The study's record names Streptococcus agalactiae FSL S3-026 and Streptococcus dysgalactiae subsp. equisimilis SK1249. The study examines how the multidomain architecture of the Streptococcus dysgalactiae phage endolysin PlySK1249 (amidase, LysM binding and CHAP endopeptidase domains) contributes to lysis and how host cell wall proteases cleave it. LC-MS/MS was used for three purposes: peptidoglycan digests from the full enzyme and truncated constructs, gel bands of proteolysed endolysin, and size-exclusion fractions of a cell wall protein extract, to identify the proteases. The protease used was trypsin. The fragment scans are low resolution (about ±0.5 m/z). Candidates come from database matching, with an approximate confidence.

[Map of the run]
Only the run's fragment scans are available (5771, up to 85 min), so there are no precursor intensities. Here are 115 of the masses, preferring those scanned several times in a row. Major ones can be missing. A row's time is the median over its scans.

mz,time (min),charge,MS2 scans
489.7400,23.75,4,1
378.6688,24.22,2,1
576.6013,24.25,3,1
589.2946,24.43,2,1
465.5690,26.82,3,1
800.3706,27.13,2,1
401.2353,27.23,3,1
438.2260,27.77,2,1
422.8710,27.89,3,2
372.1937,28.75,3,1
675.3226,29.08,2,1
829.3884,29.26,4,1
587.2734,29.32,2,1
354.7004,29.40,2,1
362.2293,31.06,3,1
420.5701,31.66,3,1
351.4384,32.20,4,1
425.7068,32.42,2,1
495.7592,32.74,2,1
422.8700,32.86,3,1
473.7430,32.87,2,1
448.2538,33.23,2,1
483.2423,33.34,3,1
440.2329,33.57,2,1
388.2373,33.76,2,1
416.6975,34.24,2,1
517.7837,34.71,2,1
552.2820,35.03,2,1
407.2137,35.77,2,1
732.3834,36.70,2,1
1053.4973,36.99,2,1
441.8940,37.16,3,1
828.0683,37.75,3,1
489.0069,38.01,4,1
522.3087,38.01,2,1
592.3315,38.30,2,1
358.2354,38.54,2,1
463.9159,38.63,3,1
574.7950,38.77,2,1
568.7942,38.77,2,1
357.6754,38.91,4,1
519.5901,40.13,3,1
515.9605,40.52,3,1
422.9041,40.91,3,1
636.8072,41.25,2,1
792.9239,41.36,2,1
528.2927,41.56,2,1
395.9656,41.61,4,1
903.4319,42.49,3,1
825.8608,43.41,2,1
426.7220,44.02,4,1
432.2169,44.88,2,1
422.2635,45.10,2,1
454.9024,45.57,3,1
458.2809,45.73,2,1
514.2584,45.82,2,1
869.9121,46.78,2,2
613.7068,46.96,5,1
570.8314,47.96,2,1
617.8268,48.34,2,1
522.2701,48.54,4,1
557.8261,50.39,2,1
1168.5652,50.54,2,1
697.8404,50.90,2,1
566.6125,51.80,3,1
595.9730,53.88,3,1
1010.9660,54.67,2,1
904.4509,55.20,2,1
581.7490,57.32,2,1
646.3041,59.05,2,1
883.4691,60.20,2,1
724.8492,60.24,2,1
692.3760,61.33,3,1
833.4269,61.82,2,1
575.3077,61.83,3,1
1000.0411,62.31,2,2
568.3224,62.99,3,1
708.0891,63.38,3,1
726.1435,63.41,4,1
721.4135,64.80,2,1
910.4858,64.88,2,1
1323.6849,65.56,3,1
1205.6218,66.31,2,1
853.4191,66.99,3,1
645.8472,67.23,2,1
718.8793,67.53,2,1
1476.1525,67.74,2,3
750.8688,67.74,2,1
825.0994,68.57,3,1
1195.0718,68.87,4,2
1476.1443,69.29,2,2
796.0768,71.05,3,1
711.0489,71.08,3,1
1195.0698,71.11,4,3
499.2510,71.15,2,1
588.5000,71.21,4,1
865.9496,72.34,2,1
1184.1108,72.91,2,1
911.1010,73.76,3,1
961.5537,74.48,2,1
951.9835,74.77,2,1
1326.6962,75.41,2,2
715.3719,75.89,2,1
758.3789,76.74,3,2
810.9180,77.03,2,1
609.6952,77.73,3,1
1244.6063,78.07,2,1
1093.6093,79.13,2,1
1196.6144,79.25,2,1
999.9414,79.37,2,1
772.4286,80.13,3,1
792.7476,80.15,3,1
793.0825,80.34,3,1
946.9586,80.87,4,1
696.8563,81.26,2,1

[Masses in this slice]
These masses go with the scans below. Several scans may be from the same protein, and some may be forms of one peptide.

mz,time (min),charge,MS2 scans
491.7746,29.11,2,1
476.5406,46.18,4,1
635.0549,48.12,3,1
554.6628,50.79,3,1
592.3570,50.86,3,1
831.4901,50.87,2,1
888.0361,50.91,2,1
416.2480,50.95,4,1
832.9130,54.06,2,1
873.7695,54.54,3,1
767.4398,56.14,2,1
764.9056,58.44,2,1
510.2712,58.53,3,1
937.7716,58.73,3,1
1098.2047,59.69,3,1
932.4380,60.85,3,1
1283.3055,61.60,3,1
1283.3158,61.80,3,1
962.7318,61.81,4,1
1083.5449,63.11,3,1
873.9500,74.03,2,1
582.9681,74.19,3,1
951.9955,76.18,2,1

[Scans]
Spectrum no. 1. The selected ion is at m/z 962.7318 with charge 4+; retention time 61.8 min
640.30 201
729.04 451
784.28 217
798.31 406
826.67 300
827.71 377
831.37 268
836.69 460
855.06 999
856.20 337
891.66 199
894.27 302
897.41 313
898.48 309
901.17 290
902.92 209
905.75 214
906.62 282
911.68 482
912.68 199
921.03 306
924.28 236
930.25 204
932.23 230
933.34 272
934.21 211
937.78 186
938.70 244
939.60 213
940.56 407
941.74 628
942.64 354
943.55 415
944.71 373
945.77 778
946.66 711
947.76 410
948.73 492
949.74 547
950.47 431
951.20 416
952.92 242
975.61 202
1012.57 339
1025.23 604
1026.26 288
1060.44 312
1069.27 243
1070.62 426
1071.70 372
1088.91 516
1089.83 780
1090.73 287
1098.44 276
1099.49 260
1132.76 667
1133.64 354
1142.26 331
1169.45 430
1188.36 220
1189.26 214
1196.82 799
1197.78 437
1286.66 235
Sequences that fit:
  TINVQGGGSGTGLSQVQSGAVQIGNSDLFAEEKDGIDAK 0.90
Interpreted peaks:
798.31	y23³⁺
831.37	y24³⁺
891.66	b20-H2O²⁺
950.47	b21²⁺
975.61	y18²⁺
1025.23	y19²⁺
1060.44	y20²⁺ or y32³⁺
1070.62	b23²⁺
1088.91	y21²⁺
1098.44	y34³⁺
1132.76	y22²⁺
1196.82	y23²⁺

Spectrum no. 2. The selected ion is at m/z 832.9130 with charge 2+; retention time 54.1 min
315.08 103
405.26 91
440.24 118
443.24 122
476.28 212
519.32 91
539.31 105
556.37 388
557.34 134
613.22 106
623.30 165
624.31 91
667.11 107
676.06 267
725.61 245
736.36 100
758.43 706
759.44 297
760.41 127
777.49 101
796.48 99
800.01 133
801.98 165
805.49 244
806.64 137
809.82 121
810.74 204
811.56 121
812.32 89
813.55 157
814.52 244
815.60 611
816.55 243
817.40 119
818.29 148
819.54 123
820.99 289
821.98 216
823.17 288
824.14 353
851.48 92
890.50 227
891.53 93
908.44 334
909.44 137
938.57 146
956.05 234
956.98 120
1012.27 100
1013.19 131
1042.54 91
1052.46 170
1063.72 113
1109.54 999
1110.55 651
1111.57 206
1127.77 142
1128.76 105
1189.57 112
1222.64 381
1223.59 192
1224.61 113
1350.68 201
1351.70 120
Sequences that fit:
  SGAVQIGNSDLFAEEK 0.99
Interpreted peaks:
315.08	b4
405.26	y3
443.24	b5
476.28	y4
539.31	b6-NH3
556.37	b6
557.34	b6 13C
623.30	y5
676.06	y12²⁺
725.61	y13²⁺
736.36	y6
796.48	b9-H2O
814.52	b9
824.14	prec-H2O²⁺
851.48	y7
938.57	y8
1042.54	b11
1052.46	y9
1109.54	y10
1110.55	y10 13C
1189.57	b12
1222.64	y11
1223.59	y11 13C
1350.68	y12
1351.70	y12 13C

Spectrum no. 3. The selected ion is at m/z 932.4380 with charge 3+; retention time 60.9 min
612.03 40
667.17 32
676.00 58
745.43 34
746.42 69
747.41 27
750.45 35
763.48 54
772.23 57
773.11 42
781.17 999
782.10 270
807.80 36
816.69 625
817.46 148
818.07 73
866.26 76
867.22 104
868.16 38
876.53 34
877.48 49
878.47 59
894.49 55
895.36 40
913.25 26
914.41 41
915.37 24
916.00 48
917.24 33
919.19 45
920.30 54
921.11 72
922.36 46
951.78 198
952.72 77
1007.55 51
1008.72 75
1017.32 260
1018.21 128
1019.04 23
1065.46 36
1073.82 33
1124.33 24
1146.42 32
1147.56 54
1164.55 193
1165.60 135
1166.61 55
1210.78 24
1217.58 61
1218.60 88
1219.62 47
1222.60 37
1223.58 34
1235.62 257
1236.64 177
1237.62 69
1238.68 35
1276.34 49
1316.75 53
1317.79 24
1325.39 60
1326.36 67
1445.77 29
Sequences that fit:
  ATFDNTIMGNVAPIQSQEQDSNGMVK 0.99
Interpreted peaks:
745.43	b7-H2O
746.42	b7-NH3
747.41	b7-NH3 13C
750.45	y7
763.48	b7
781.17	y14²⁺
816.69	y15²⁺
878.47	y8
894.49	b8
951.78	y18²⁺
1007.55	y9
1017.32	y19²⁺
1065.46	b10
1147.56	b11-NH3
1164.55	b11
1165.60	b11 13C
1217.58	b12-H2O
1218.60	b12-NH3
1219.62	b12-NH3 13C
1222.60	y11
1223.58	y11 13C
1235.62	b12
1236.64	b12 13C
1445.77	b14

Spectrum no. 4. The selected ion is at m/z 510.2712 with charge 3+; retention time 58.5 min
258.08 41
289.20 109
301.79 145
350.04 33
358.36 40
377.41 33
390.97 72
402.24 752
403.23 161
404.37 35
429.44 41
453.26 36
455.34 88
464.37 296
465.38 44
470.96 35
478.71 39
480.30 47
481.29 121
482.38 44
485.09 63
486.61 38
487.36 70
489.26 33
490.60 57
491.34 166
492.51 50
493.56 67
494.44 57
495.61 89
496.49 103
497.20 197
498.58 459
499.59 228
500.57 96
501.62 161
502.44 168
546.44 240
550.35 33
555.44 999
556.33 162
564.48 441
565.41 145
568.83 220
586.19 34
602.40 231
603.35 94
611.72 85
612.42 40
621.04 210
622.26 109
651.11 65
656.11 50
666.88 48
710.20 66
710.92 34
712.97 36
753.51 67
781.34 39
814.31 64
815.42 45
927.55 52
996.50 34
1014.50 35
Sequences that fit:
  EVGGQDLDISIINR 0.99
Interpreted peaks:
289.20	y2
301.79	y5²⁺
402.24	y3
403.23	y3 13C
453.26	b5-H2O
455.34	b9-H2O²⁺
464.37	b9²⁺
555.44	b11-H2O²⁺
564.48	b11²⁺
586.19	b6
602.40	y5
603.35	y5 13C
621.04	b12²⁺
651.11	y12²⁺
814.31	b8
927.55	b9
996.50	b10-H2O
1014.50	b10

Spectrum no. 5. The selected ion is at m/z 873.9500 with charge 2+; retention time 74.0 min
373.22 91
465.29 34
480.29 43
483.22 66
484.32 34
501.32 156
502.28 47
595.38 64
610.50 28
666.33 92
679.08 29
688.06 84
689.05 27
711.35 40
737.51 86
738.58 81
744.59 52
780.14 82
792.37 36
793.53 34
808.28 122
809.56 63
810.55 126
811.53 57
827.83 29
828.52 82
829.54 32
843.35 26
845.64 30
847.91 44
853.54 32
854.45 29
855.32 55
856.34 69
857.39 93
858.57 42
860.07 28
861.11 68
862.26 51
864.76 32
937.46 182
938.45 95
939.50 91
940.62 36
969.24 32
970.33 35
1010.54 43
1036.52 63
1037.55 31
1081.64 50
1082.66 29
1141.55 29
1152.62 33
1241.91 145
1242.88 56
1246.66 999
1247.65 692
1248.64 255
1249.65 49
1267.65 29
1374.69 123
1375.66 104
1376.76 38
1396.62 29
Sequences that fit:
  STALQPLVEAAADEFGK 0.99
Interpreted peaks:
373.22	b4
480.29	y4
483.22	b5-H2O
501.32	b5
502.28	b5 13C
595.38	y5
666.33	y6
688.06	y13²⁺
711.35	b7
737.51	y7
744.59	y14²⁺
780.14	y15²⁺
808.28	y8
810.55	b8
811.53	b8 13C
937.46	y9
938.45	y9 13C
1010.54	b10
1036.52	y10
1037.55	y10 13C
1081.64	b11
1082.66	b11 13C
1152.62	b12
1246.66	y12
1247.65	y12 13C
1267.65	b13
1374.69	y13
1375.66	y13 13C
1396.62	b14

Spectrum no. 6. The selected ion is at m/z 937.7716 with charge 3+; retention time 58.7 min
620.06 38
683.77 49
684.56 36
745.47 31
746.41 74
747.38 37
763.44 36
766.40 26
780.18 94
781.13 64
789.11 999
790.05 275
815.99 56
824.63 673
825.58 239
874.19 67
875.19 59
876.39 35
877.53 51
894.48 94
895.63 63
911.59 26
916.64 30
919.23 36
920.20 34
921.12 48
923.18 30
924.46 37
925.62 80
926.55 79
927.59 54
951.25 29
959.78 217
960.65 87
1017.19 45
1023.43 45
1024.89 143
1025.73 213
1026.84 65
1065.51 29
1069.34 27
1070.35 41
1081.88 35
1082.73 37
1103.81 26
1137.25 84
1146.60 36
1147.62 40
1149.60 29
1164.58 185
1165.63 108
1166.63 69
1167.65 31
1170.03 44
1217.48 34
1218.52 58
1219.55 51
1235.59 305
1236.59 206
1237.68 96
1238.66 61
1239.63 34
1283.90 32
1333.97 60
Relative to scan 3, this peptide measures about 16.00 Da heavier. Shared peaks include that scan's b7, b10, b11 and b12. Moved by the same mass, divided by the ion's charge: scan 3's y7 to 766.40, y14²⁺ to 789.11, y15²⁺ to 824.63, y19²⁺ to 1024.89.
Sequences that fit:
  ATFDNTIMGNVAPIQSQEQDSNGM(ox)VK 0.90
Interpreted peaks:
745.47	b7-H2O
746.41	b7-NH3
747.38	b7-NH3 13C
763.44	b7
766.40	y7
789.11	y14²⁺
824.63	y15²⁺
894.48	y8 or b8
959.78	y18²⁺ or b18²⁺
1024.89	y19²⁺
1065.51	b10
1146.60	b11-H2O
1147.62	b11-NH3
1164.58	b11
1165.63	b11 13C
1235.59	b12
1236.59	b12 13C

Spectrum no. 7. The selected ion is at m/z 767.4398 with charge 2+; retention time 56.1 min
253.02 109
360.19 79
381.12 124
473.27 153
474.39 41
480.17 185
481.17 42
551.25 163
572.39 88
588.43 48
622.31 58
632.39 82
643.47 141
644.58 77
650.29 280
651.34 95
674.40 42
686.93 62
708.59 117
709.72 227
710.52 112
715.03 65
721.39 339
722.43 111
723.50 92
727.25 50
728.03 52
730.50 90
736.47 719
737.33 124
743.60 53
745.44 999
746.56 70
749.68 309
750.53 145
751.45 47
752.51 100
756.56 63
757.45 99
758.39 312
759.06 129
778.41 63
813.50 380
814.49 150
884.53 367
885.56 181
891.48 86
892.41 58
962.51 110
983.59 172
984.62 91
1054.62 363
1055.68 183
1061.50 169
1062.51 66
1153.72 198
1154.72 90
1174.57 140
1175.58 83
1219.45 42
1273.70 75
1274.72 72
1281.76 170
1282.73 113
Sequences that fit:
  DHQVAVAGLAVIVNK 0.99
Interpreted peaks:
253.02	b2
360.19	y3
381.12	b3
473.27	y4
474.39	y4 13C
480.17	b4
481.17	b4 13C
551.25	b5
572.39	y5
622.31	a6
643.47	y6
644.58	y6 13C
650.29	b6
651.34	b6 13C
721.39	b7
722.43	b7 13C
756.56	y7
758.39	prec-H2O²⁺
778.41	b8
813.50	y8
814.49	y8 13C
884.53	y9
885.56	y9 13C
891.48	b9
892.41	b9 13C
962.51	b10
983.59	y10
984.62	y10 13C
1054.62	y11
1055.68	y11 13C
1061.50	b11
1062.51	b11 13C
1153.72	y12
1154.72	y12 13C
1174.57	b12
1175.58	b12 13C
1273.70	b13
1274.72	b13 13C
1281.76	y13
1282.73	y13 13C

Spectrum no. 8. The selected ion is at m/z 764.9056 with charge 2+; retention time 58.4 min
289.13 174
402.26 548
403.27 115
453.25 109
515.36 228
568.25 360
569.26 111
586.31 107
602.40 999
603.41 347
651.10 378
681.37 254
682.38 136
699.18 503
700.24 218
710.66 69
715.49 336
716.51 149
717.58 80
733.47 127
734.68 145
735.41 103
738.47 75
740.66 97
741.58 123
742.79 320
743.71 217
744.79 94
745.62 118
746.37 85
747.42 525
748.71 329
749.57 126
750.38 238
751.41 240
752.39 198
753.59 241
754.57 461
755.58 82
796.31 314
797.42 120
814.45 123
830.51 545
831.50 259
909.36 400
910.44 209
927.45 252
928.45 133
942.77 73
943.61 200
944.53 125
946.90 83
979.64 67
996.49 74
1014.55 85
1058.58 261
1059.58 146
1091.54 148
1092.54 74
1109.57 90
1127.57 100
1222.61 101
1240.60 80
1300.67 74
Same neutral mass as scan 4, in a different charge state and at about the same time. The peaks in common include scan 4's b6, b8, b9, b10, y2, y3, y5 and y12²⁺.
Sequences that fit:
  EVGGQDLDISIINR 0.99
Interpreted peaks:
289.13	y2
402.26	y3
403.27	y3 13C
453.25	b5-H2O
515.36	y4
568.25	b6-H2O
586.31	b6
602.40	y5
603.41	y5 13C
651.10	y12²⁺
681.37	b7-H2O
682.38	b7-H2O 13C
715.49	y6
716.51	y6 13C
796.31	b8-H2O
797.42	b8-H2O 13C
814.45	b8
830.51	y7
831.50	y7 13C
909.36	b9-H2O
927.45	b9
928.45	b9 13C
943.61	y8
944.53	y8 13C
996.49	b10-H2O
1014.55	b10
1058.58	y9
1059.58	y9 13C
1109.57	b11-H2O
1127.57	b11
1222.61	b12-H2O
1240.60	b12
1300.67	y12

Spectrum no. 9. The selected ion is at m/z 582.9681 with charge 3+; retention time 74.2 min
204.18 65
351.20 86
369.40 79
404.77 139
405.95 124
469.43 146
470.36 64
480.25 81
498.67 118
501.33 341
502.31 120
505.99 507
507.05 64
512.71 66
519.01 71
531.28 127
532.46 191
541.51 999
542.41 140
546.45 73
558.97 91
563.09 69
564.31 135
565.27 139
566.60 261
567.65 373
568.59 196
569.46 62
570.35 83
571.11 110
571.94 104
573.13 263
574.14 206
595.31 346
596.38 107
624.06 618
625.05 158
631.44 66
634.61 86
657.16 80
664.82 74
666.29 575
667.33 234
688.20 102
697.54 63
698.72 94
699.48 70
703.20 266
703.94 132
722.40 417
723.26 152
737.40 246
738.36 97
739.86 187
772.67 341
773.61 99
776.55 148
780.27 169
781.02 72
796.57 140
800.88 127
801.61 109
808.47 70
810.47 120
The same neutral mass as scan 5, in a different charge state and at about the same time. The peaks in common include scan 5's b8, y4, y5, y6, y7, y8, y13²⁺ and y15²⁺.
Sequences that fit:
  STALQPLVEAAADEFGK 0.99
Interpreted peaks:
204.18	y2
351.20	y3
369.40	y7²⁺
404.77	y8²⁺
469.43	y9²⁺
480.25	y4
501.33	b5
502.31	b5 13C
505.99	b10²⁺
519.01	y10²⁺
541.51	b11²⁺
595.31	y5
596.38	y5 13C
624.06	y12²⁺
634.61	b13²⁺
666.29	y6
667.33	y6 13C
688.20	y13²⁺
737.40	y7
738.36	y7 13C
772.67	b15²⁺
780.27	y15²⁺
800.88	b16²⁺
808.47	y8
810.47	b8

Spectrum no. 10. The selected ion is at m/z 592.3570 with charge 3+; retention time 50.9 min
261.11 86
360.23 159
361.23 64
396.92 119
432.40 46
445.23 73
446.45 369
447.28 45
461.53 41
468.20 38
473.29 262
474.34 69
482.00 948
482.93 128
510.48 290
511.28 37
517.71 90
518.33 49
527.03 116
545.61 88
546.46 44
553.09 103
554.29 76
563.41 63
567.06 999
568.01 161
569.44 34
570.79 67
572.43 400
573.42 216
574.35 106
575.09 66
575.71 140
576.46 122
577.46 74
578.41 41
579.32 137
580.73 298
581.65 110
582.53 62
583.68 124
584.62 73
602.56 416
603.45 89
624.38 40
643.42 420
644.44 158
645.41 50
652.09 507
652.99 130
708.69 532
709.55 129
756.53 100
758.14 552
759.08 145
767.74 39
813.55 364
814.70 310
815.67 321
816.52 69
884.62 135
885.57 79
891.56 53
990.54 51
Relative to scan 7, this peptide measures about 241.18 Da heavier. Recurring here: that scan's y3, y4, y5, y6, y7, y8 and y9. Moved by the same mass: scan 7's b6 to 891.56 (b8 here).
Sequences that fit:
  LKDHQVAVAGLAVIVNK 0.99
Interpreted peaks:
261.11	y2
360.23	y3
396.92	b7²⁺
446.45	b8²⁺
473.29	y4
474.34	y4 13C
482.00	b9²⁺
510.48	b10²⁺
567.06	b11²⁺
572.43	y5
602.56	b12²⁺
643.42	y6
644.44	y6 13C
652.09	b13²⁺
708.69	b14²⁺
756.53	y7
758.14	b15²⁺
813.55	y8
884.62	y9
885.57	y9 13C
891.56	b8

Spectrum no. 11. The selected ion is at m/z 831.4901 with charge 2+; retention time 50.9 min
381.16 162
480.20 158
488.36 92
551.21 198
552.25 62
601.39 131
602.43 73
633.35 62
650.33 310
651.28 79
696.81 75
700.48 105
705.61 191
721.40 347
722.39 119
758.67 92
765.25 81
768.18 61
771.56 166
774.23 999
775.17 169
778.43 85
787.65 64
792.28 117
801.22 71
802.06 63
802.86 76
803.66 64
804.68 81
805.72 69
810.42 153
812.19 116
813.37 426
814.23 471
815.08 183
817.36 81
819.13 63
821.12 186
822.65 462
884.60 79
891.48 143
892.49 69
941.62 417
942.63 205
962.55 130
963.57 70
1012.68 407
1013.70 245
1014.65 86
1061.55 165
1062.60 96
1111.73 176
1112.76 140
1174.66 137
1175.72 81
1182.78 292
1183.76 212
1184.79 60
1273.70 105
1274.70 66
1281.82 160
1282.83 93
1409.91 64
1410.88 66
Against scan 7, this peptide measures about 128.10 Da heavier. The peaks in common include that scan's b6, b7, b8, b9, b10, b11, b12 and b13. Shifted by that mass: that scan's y3 to 488.36 (y4 here), y4 to 601.39 (y5 here), y5 to 700.48 (y6 here), y6 to 771.56 (y7 here), y7 to 884.60 (y8 here).
Sequences that fit:
  DHQVAVAGLAVIVNKK 0.99
Interpreted peaks:
381.16	b3
480.20	b4
488.36	y4
551.21	b5
552.25	b5 13C
601.39	y5
633.35	b6-NH3
650.33	b6
651.28	b6 13C
700.48	y6
705.61	y14²⁺
721.40	b7
722.39	b7 13C
758.67	b15²⁺
771.56	y7
774.23	y15²⁺
778.43	b8
822.65	prec-H2O²⁺
884.60	y8
891.48	b9
892.49	b9 13C
941.62	y9
942.63	y9 13C
962.55	b10
963.57	b10 13C
1012.68	y10
1013.70	y10 13C
1061.55	b11
1062.60	b11 13C
1111.73	y11
1112.76	y11 13C
1174.66	b12
1175.72	b12 13C
1182.78	y12
1183.76	y12 13C
1273.70	b13
1274.70	b13 13C
1281.82	y13
1282.83	y13 13C
1409.91	y14
1410.88	y14 13C

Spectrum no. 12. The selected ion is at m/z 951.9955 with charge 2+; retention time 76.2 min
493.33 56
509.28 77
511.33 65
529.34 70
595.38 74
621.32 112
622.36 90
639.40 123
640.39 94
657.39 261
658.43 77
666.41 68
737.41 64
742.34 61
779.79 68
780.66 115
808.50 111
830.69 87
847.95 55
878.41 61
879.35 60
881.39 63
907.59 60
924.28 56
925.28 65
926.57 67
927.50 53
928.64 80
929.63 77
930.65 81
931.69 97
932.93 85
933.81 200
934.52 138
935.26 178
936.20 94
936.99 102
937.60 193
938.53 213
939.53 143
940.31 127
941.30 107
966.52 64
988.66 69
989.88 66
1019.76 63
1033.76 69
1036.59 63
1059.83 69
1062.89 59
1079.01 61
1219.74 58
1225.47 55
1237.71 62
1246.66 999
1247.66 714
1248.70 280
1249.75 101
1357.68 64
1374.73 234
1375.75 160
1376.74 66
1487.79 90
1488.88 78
Relative to scan 5, this peptide measures about 156.09 Da heavier. Recurring here: scan 5's y5, y6, y8, y9, y10, y12 and y13. Shifted by that mass: that scan's b4 to 529.34 (b6 here), b5 to 657.39 (b7 here), b8 to 966.52 (b10 here), b11 to 1237.71 (b13 here).
Sequences that fit:
  VGSTALQPLVEAAADEFGK 0.99
Interpreted peaks:
511.33	b6-H2O
529.34	b6
595.38	y5
639.40	b7-H2O
657.39	b7
658.43	b7 13C
666.41	y6
808.50	y8
830.69	y16²⁺
937.60	y9
966.52	b10
1036.59	y10
1219.74	b13-H2O
1237.71	b13
1246.66	y12
1247.66	y12 13C
1357.68	y13-NH3
1374.73	y13
1375.75	y13 13C
1487.79	y14
1488.88	y14 13C

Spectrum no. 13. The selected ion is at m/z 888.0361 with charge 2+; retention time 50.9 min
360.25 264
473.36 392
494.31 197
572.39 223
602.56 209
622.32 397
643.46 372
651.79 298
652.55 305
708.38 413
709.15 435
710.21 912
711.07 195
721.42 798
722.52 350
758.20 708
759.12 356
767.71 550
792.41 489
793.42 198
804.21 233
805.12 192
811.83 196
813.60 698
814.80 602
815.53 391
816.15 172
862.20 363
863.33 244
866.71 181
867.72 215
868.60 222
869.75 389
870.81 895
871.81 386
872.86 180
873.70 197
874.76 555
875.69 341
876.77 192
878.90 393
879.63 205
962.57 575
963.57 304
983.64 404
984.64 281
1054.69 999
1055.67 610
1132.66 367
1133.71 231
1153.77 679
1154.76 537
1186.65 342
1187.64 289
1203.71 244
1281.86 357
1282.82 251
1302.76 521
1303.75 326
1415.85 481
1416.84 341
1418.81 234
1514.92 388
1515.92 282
Same neutral mass as scan 10, at another charge and at about the same time. Shared peaks include scan 10's b12²⁺, y3, y4, y5, y6 and y8.
Sequences that fit:
  LKDHQVAVAGLAVIVNK 0.99
Interpreted peaks:
360.25	y3
473.36	y4
494.31	b4
572.39	y5
602.56	b12²⁺
622.32	b5
643.46	y6
710.21	y14²⁺
721.42	b6
722.52	b6 13C
767.71	y15²⁺
792.41	b7
793.42	b7 13C
813.60	y8
878.90	prec-H2O²⁺
962.57	b9
963.57	b9 13C
983.64	y10
984.64	y10 13C
1054.69	y11
1055.67	y11 13C
1132.66	b11
1133.71	b11 13C
1153.77	y12
1154.76	y12 13C
1203.71	b12
1281.86	y13
1282.82	y13 13C
1302.76	b13
1303.75	b13 13C
1415.85	b14
1416.84	b14 13C
1418.81	y14
1514.92	b15

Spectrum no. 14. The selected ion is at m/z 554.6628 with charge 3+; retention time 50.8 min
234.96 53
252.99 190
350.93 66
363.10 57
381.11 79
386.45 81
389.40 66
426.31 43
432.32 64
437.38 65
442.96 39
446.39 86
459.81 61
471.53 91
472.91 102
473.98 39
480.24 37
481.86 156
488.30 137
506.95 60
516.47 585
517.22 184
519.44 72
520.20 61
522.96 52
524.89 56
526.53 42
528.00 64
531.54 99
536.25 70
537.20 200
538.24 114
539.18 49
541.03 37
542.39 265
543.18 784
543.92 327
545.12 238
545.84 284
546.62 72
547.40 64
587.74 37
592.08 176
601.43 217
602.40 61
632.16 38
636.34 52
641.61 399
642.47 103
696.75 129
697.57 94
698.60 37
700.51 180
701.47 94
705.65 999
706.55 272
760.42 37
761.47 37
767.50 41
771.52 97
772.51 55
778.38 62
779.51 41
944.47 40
Same neutral mass as scan 11, in a different charge state and at about the same time. The peaks in common include scan 11's b3, b4, b8, y4, y5, y6, y7 and y14²⁺.
Sequences that fit:
  DHQVAVAGLAVIVNKK 0.99
Interpreted peaks:
252.99	b2
381.11	b3
386.45	y7²⁺
442.96	y8²⁺
446.39	b9²⁺
471.53	y9²⁺
472.91	b10-H2O²⁺
480.24	b4
481.86	b10²⁺
488.30	y4
506.95	y10²⁺
516.47	y15³⁺
531.54	b11²⁺
592.08	y12²⁺
601.43	y5
602.40	y5 13C
641.61	y13²⁺
700.51	y6
701.47	y6 13C
705.65	y14²⁺
760.42	b8-H2O
771.52	y7
772.51	y7 13C
778.38	b8
944.47	b10-H2O

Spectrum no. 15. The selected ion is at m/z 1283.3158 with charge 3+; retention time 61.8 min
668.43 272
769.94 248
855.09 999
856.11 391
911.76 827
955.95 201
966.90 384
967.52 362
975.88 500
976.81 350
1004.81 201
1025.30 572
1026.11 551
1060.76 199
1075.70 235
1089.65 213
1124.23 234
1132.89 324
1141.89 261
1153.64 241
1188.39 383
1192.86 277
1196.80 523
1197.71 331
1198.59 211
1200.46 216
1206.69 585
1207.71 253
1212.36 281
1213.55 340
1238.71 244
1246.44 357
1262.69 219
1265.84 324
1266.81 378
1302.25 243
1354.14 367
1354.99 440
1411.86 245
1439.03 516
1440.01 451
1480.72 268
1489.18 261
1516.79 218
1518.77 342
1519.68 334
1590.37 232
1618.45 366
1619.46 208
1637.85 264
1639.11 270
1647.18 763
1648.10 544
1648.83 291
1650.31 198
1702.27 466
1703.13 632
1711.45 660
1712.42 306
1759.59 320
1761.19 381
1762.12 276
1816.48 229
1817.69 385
The same neutral mass as scan 1, at another charge and at about the same time. Recurring here: scan 1's y19²⁺, y22²⁺ and y23²⁺.
Sequences that fit:
  TINVQGGGSGTGLSQVQSGAVQIGNSDLFAEEKDGIDAK 0.90
Interpreted peaks:
668.43	y12²⁺
855.09	y16²⁺
1025.30	y19²⁺
1060.76	y20²⁺
1075.70	y10
1132.89	y22²⁺
1196.80	y23²⁺
1246.44	y24²⁺
1354.14	y26²⁺
1439.03	y28²⁺
1489.18	y29²⁺
1618.45	y33²⁺
1637.85	y34-H2O²⁺
1647.18	y34²⁺
1817.69	y37²⁺

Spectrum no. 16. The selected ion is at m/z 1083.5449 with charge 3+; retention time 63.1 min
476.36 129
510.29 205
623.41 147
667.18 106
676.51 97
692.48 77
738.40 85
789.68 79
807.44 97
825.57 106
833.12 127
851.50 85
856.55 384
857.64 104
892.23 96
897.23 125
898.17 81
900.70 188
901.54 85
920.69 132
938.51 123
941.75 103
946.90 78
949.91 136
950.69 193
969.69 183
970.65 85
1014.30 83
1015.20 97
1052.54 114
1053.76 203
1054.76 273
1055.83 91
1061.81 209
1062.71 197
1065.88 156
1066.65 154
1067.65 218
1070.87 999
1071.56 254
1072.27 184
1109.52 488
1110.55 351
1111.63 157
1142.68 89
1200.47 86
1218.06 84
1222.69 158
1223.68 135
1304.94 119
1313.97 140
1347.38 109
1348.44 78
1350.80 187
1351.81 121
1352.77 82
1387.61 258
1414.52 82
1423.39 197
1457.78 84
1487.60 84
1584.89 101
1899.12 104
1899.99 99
Against scan 1, this peptide measures about 599.29 Da lighter. Recurring here: scan 1's b23²⁺. Moved by the same mass, divided by the ion's charge: that scan's y21²⁺ to 789.68 (y15²⁺ here), y22²⁺ to 833.12 (y16²⁺ here), y23²⁺ to 897.23 (y17²⁺ here).
Sequences that fit:
  TINVQGGGSGTGLSQVQSGAVQIGNSDLFAEEK 0.99
Interpreted peaks:
476.36	y4
623.41	y5
789.68	y15²⁺
833.12	y16²⁺
851.50	y7
897.23	y17²⁺
900.70	b20²⁺
938.51	y8
946.90	y18²⁺
1014.30	b22²⁺
1052.54	y9
1061.81	b23-H2O²⁺
1070.87	b23²⁺
1109.52	y10
1110.55	y10 13C
1142.68	b13
1218.06	y24²⁺
1222.69	y11
1223.68	y11 13C
1304.94	b28-H2O²⁺
1313.97	b28²⁺
1347.38	y28²⁺
1350.80	y12
1351.81	y12 13C
1387.61	b29²⁺
1487.60	b31²⁺
1584.89	b17
1899.12	b21
1899.99	b21 13C

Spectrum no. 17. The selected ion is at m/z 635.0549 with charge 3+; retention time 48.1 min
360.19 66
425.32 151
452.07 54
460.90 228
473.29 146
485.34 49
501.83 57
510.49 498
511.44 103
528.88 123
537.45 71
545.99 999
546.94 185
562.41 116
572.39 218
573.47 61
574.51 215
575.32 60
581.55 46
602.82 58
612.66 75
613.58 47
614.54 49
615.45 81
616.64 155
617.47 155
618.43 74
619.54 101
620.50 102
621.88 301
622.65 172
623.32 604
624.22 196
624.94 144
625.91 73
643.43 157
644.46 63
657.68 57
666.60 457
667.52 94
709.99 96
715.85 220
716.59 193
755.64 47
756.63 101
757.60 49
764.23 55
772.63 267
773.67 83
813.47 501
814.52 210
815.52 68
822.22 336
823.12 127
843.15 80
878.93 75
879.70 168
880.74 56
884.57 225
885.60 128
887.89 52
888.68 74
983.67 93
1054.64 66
Relative to scan 13, the neutral mass is about 128.09 Da heavier. The peaks in common include scan 13's y3, y4, y5, y6, y8, y10, y11 and y14²⁺. Moved by the same mass, divided by the ion's charge: scan 13's b12²⁺ to 666.60 (b13²⁺ here).
Sequences that fit:
  KLKDHQVAVAGLAVIVNK 0.99
Interpreted peaks:
360.19	y3
425.32	b7²⁺
460.90	b8²⁺
473.29	y4
485.34	b4
510.49	b9²⁺
545.99	b10²⁺
572.39	y5
573.47	y5 13C
574.51	b11²⁺
621.88	b12-H2O²⁺
643.43	y6
644.46	y6 13C
666.60	b13²⁺
709.99	y14²⁺
715.85	b14²⁺
756.63	y7
757.60	y7 13C
772.63	b15²⁺
813.47	y8
814.52	y8 13C
822.22	b16²⁺
884.57	y9
885.60	y9 13C
983.67	y10
1054.64	y11

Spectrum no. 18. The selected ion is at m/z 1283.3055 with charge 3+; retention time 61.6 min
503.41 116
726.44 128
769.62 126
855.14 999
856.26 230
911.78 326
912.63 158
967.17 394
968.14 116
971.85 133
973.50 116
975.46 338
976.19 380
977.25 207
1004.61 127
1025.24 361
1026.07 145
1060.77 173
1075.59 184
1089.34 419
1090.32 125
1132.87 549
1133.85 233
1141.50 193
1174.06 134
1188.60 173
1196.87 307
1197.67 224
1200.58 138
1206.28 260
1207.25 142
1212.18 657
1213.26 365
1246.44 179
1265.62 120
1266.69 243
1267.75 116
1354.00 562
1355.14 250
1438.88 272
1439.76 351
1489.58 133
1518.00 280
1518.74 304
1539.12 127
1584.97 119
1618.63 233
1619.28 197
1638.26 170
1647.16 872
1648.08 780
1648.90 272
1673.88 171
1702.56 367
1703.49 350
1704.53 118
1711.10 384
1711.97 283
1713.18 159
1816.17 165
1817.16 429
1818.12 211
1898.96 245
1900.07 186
Same neutral mass as scan 1, at another charge and at about the same time. The peaks in common include that scan's y18²⁺, y19²⁺, y21²⁺, y22²⁺ and y23²⁺.
Sequences that fit:
  TINVQGGGSGTGLSQVQSGAVQIGNSDLFAEEKDGIDAK 0.99
Interpreted peaks:
503.41	y5
769.62	y14²⁺
855.14	y16²⁺
911.78	y17²⁺
975.46	y18²⁺
1004.61	y9
1025.24	y19²⁺
1060.77	y20²⁺
1075.59	y10
1089.34	y21²⁺
1132.87	y22²⁺
1174.06	y36³⁺
1196.87	y23²⁺
1212.18	y37³⁺
1246.44	y24²⁺
1354.00	y26²⁺
1438.88	y28²⁺
1439.76	b16-NH3
1489.58	y29²⁺
1518.00	y30²⁺
1584.97	b17
1618.63	y33²⁺
1647.16	y34²⁺
1711.10	y35²⁺
1816.17	b37²⁺
1817.16	y37²⁺
1898.96	b21
1900.07	b21 13C

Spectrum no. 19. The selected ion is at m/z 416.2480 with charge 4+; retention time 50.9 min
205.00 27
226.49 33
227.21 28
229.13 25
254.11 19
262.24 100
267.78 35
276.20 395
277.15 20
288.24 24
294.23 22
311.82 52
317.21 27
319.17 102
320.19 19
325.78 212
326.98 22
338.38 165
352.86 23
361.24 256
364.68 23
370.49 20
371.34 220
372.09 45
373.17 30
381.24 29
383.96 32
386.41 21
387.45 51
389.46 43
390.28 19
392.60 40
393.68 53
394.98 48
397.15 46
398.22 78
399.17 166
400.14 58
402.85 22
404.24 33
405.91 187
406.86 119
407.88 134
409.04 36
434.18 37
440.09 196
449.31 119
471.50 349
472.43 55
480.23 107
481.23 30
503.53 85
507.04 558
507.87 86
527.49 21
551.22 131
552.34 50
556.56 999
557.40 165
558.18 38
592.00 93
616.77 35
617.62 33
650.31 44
Same neutral mass as scan 11, in a different charge state and at about the same time. The peaks in common include scan 11's b4, b5 and b6.
Sequences that fit:
  DHQVAVAGLAVIVNKK 0.90
Interpreted peaks:
276.20	b5²⁺
325.78	b6²⁺
338.38	y10³⁺
361.24	b7²⁺
371.34	y3-H2O or y11³⁺
471.50	y9²⁺
480.23	b4
481.23	b4 13C
507.04	y10²⁺
551.22	b5
552.34	b5 13C
556.56	y11²⁺
592.00	y12²⁺
650.31	b6

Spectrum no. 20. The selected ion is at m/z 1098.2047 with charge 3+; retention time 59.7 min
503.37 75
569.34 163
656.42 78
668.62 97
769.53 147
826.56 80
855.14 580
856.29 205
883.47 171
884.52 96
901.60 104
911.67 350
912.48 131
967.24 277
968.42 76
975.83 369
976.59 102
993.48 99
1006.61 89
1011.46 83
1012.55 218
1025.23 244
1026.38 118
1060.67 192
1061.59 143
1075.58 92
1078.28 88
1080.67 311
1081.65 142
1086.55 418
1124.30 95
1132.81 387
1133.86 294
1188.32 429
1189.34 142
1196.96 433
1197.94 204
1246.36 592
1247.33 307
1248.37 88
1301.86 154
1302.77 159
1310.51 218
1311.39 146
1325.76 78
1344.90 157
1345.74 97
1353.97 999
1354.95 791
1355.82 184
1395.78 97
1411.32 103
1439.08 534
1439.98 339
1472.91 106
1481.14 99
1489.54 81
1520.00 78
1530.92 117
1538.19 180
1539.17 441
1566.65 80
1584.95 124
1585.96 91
Relative to scan 18, this peptide measures about 555.30 Da lighter. Shared peaks include scan 18's y19²⁺, y20²⁺, y22²⁺, y23²⁺, y24²⁺, y26²⁺, y28²⁺ and y29²⁺. Shifted by that mass, divided by the ion's charge: scan 18's b37²⁺ to 1538.19 (b32²⁺ here).
Sequences that fit:
  GGGSGTGLSQVQSGAVQIGNSDLFAEEKDGIDAK 0.99
Interpreted peaks:
503.37	y5
569.34	b8-H2O
656.42	b9-H2O
668.62	y12²⁺
769.53	y14²⁺
826.56	y15²⁺
855.14	y16²⁺
883.47	b11-H2O
884.52	b11-H2O 13C
901.60	b11
911.67	y17²⁺
975.83	y18²⁺
993.48	y29³⁺
1011.46	b12-H2O
1012.55	b12-NH3 or y30³⁺
1025.23	y19²⁺
1060.67	y20²⁺
1075.58	y10
1132.81	y22²⁺
1196.96	y23²⁺
1246.36	y24²⁺
1310.51	y25²⁺
1325.76	b16-H2O
1344.90	y26-H2O²⁺
1353.97	y26²⁺
1395.78	b29²⁺
1439.08	y28²⁺
1489.54	y29²⁺
1538.19	b32²⁺
1584.95	b18
1585.96	b18 13C

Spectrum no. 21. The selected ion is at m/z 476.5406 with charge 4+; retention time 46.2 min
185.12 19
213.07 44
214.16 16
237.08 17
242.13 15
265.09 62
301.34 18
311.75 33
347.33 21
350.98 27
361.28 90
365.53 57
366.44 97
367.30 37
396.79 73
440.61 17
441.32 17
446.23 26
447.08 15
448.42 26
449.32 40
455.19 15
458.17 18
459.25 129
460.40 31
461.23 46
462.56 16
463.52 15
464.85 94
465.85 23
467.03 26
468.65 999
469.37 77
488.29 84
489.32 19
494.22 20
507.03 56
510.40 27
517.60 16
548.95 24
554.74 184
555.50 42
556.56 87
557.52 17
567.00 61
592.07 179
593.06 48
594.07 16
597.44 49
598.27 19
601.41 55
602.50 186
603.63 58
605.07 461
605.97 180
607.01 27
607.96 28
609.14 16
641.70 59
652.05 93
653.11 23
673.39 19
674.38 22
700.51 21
Against scan 13, this peptide measures about 128.08 Da heavier. Shared peaks include scan 13's b4 and b12²⁺. Moved by the same mass: that scan's y3 to 488.29 (y4 here), y4 to 601.41 (y5 here), y5 to 700.51 (y6 here).
Sequences that fit:
  LKDHQVAVAGLAVIVNKK 0.99
Interpreted peaks:
361.28	b6²⁺
488.29	y4
489.32	y4 13C
494.22	b4
507.03	y10²⁺
510.40	b10²⁺
554.74	y16³⁺
556.56	y11²⁺
567.00	b11²⁺
592.07	y12²⁺
601.41	y5
602.50	b12²⁺
652.05	b13²⁺
700.51	y6

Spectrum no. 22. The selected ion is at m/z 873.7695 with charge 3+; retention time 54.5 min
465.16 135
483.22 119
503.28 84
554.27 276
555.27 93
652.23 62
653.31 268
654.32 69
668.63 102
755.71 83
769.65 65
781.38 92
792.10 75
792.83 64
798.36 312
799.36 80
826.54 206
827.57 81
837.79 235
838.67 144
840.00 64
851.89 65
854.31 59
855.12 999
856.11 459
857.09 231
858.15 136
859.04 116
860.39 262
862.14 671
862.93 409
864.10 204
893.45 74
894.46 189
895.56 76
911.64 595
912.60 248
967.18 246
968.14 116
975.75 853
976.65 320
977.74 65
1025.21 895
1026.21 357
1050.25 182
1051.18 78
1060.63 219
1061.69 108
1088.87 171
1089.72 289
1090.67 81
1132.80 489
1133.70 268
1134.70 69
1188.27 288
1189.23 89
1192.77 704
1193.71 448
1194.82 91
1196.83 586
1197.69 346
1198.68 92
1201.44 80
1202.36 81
Against scan 20, this peptide measures about 673.31 Da lighter. Recurring here: that scan's y14²⁺, y15²⁺, y16²⁺, y18²⁺, y19²⁺, y20²⁺, y22²⁺ and y23²⁺. Moved by the same mass, divided by the ion's charge: scan 20's b32²⁺ to 1201.44 (b23²⁺ here).
Sequences that fit:
  QVQSGAVQIGNSDLFAEEKDGIDAK 0.99
Interpreted peaks:
483.22	b5-NH3
503.28	y5
554.27	b6-NH3
555.27	b6-NH3 13C
652.23	b7-H2O
653.31	b7-NH3
654.32	b7-NH3 13C
668.63	y12²⁺
755.71	y22³⁺
769.65	y14²⁺
781.38	b8-NH3
798.36	b8
799.36	b8 13C
826.54	y15²⁺
855.12	y16²⁺
893.45	b9-H2O
894.46	b9-NH3
895.56	b9-NH3 13C
911.64	y17²⁺ or b9
975.75	y18²⁺
1025.21	y19²⁺
1050.25	b20-H2O²⁺
1060.63	y20²⁺
1132.80	y22²⁺
1192.77	b23-H2O²⁺
1196.83	y23²⁺
1201.44	b23²⁺

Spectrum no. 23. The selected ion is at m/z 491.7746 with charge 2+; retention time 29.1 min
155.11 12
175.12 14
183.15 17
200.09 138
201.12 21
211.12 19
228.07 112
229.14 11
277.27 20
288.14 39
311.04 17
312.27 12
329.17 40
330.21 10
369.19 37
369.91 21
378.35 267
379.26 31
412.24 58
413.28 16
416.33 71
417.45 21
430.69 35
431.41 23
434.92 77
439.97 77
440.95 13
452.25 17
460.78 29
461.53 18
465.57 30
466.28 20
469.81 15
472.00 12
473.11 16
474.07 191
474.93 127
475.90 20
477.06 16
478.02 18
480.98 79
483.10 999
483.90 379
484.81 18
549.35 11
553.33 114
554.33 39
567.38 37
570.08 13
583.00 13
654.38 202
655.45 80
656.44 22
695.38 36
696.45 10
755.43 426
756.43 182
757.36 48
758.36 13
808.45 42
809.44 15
Sequences that fit:
  NLTTHQLR 0.99
Interpreted peaks:
200.09	a2
228.07	b2
277.27	y4²⁺
288.14	y2
329.17	b3
378.35	y6²⁺
412.24	b4-H2O
416.33	y3
417.45	y3 13C
434.92	y7²⁺
483.10	prec-H2O²⁺
553.33	y4
554.33	y4 13C
567.38	b5
654.38	y5
655.45	y5 13C
695.38	b6
696.45	b6 13C
755.43	y6
756.43	y6 13C
808.45	b7
809.44	b7 13C

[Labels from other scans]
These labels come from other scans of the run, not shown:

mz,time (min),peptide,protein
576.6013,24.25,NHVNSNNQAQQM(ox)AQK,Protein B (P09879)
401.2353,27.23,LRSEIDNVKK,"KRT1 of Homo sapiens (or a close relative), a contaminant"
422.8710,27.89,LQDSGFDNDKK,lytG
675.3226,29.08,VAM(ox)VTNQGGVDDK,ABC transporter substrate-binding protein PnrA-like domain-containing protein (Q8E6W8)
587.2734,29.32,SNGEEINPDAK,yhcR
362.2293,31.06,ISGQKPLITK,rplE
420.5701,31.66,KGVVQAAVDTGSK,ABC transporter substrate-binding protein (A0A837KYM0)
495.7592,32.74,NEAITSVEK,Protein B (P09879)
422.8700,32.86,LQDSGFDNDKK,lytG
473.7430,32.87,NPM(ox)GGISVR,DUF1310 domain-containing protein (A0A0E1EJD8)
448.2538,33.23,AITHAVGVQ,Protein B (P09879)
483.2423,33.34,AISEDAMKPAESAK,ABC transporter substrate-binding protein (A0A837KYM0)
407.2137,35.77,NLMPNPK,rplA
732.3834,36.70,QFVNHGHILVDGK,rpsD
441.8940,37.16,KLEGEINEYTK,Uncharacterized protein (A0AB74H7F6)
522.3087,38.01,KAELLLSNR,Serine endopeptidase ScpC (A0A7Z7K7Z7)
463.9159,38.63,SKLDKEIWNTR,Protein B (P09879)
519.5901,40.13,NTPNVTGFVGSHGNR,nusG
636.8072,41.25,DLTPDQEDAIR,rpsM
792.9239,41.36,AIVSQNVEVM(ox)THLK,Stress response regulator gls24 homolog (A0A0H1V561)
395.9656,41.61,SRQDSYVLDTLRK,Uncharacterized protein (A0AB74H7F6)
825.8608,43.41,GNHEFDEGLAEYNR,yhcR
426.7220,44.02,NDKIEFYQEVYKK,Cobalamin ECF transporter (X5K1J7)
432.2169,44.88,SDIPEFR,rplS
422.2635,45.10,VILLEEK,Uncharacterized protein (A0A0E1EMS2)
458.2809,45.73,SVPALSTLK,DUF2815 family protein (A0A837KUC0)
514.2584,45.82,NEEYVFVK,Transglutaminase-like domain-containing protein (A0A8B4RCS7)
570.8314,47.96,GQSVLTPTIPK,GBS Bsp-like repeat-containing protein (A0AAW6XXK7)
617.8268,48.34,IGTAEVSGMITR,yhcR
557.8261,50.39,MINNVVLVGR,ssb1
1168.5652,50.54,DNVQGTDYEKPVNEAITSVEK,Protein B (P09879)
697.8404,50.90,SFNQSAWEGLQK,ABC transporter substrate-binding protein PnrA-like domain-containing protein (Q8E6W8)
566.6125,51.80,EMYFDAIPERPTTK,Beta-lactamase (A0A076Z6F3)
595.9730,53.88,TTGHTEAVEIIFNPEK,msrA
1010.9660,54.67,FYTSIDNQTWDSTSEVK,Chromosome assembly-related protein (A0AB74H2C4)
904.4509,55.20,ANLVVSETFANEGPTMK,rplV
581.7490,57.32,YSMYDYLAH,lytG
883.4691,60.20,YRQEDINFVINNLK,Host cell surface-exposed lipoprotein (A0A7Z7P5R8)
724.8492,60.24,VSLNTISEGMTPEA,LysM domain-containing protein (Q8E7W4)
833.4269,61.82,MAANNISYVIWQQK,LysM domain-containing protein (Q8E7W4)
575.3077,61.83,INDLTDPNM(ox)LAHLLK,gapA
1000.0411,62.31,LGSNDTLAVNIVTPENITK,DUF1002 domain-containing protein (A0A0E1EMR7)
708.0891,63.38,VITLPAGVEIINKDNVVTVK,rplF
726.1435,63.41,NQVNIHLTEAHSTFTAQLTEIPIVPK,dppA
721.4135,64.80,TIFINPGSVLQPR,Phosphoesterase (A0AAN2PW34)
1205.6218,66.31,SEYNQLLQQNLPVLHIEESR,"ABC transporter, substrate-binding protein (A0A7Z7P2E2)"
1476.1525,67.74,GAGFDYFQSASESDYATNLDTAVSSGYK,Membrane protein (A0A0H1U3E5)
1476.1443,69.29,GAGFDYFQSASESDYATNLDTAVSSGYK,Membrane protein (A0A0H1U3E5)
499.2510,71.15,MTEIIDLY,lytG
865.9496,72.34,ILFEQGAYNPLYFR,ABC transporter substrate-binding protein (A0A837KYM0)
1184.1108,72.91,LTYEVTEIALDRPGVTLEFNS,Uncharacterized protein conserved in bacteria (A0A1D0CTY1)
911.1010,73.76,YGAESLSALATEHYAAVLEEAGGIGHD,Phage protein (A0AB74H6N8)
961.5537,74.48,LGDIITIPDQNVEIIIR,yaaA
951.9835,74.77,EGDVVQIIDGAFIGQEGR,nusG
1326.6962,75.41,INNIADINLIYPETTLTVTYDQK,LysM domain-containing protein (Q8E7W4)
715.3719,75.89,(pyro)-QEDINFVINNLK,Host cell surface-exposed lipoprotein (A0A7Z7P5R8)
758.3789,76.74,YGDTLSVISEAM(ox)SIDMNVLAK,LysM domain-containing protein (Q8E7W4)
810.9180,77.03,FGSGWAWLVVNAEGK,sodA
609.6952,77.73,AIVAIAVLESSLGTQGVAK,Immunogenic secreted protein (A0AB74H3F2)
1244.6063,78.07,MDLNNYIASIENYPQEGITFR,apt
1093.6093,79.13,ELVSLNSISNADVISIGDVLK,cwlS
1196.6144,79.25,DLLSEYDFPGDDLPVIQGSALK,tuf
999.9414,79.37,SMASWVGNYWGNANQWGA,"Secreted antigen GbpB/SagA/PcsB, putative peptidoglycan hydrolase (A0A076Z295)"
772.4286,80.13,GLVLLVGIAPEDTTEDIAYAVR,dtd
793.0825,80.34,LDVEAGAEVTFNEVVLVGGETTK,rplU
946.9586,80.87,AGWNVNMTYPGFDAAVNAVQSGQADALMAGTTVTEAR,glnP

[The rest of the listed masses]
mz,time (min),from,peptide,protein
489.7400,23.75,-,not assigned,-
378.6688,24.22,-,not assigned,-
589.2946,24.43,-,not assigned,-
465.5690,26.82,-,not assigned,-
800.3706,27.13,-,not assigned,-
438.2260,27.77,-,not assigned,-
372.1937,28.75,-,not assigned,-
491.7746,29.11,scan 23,NLTTHQLR,pstS1
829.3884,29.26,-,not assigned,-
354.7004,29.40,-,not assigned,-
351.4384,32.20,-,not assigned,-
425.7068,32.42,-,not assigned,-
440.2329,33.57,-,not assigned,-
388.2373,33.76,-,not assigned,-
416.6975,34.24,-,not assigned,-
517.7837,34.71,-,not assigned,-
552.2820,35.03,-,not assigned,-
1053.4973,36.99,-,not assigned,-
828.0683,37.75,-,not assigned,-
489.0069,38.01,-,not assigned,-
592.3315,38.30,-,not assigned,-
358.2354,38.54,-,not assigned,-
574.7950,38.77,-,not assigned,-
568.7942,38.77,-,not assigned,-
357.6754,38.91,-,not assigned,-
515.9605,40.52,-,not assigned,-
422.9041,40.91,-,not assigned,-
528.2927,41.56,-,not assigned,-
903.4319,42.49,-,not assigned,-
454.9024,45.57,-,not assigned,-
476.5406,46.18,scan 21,LKDHQVAVAGLAVIVNKK,pstS1
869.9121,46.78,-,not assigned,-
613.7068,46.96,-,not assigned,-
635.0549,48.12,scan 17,KLKDHQVAVAGLAVIVNK,pstS1
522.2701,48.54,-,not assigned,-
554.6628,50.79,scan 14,DHQVAVAGLAVIVNKK,pstS1
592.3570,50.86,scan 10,LKDHQVAVAGLAVIVNK,pstS1
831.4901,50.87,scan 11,DHQVAVAGLAVIVNKK,pstS1
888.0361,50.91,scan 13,LKDHQVAVAGLAVIVNK,pstS1
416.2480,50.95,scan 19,DHQVAVAGLAVIVNKK,pstS1
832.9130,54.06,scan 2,SGAVQIGNSDLFAEEK,pstS1
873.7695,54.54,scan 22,QVQSGAVQIGNSDLFAEEKDGIDAK,pstS1
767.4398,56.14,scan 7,DHQVAVAGLAVIVNK,pstS1
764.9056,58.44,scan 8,EVGGQDLDISIINR,pstS1
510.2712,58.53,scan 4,EVGGQDLDISIINR,pstS1
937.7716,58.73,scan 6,ATFDNTIMGNVAPIQSQEQDSNGM(ox)VK,pstS1
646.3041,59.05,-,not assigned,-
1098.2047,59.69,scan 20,GGGSGTGLSQVQSGAVQIGNSDLFAEEKDGIDAK,pstS1
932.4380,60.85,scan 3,ATFDNTIMGNVAPIQSQEQDSNGMVK,pstS1
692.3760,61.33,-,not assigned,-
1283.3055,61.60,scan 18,TINVQGGGSGTGLSQVQSGAVQIGNSDLFAEEKDGIDAK,pstS1
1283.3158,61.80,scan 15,TINVQGGGSGTGLSQVQSGAVQIGNSDLFAEEKDGIDAK,pstS1
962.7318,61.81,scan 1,TINVQGGGSGTGLSQVQSGAVQIGNSDLFAEEKDGIDAK,pstS1
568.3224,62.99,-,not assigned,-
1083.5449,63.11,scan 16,TINVQGGGSGTGLSQVQSGAVQIGNSDLFAEEK,pstS1
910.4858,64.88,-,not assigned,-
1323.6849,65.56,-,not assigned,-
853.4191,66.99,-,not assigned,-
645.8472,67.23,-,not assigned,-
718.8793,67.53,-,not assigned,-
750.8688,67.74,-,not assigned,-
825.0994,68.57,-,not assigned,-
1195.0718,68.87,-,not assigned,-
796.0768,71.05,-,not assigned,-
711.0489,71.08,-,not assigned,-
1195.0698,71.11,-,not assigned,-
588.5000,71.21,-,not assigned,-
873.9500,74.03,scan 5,STALQPLVEAAADEFGK,pstS1
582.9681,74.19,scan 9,STALQPLVEAAADEFGK,pstS1
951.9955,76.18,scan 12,VGSTALQPLVEAAADEFGK,pstS1
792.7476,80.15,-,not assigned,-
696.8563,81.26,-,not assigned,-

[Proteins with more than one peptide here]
- Scans 1, 2, 3, 4, 5, 6, 7, 8, 9, 10, 11, 12, 13, 14, 15, 16, 17, 18, 19, 20, 21, 22 and 23: 15 peptides of Phosphate-binding protein PstS 1 (pstS1, Q8E5K2). These scans cover residues 36-54, 60-117, 122-129, 141-154 and 162-187 of its 288 residues.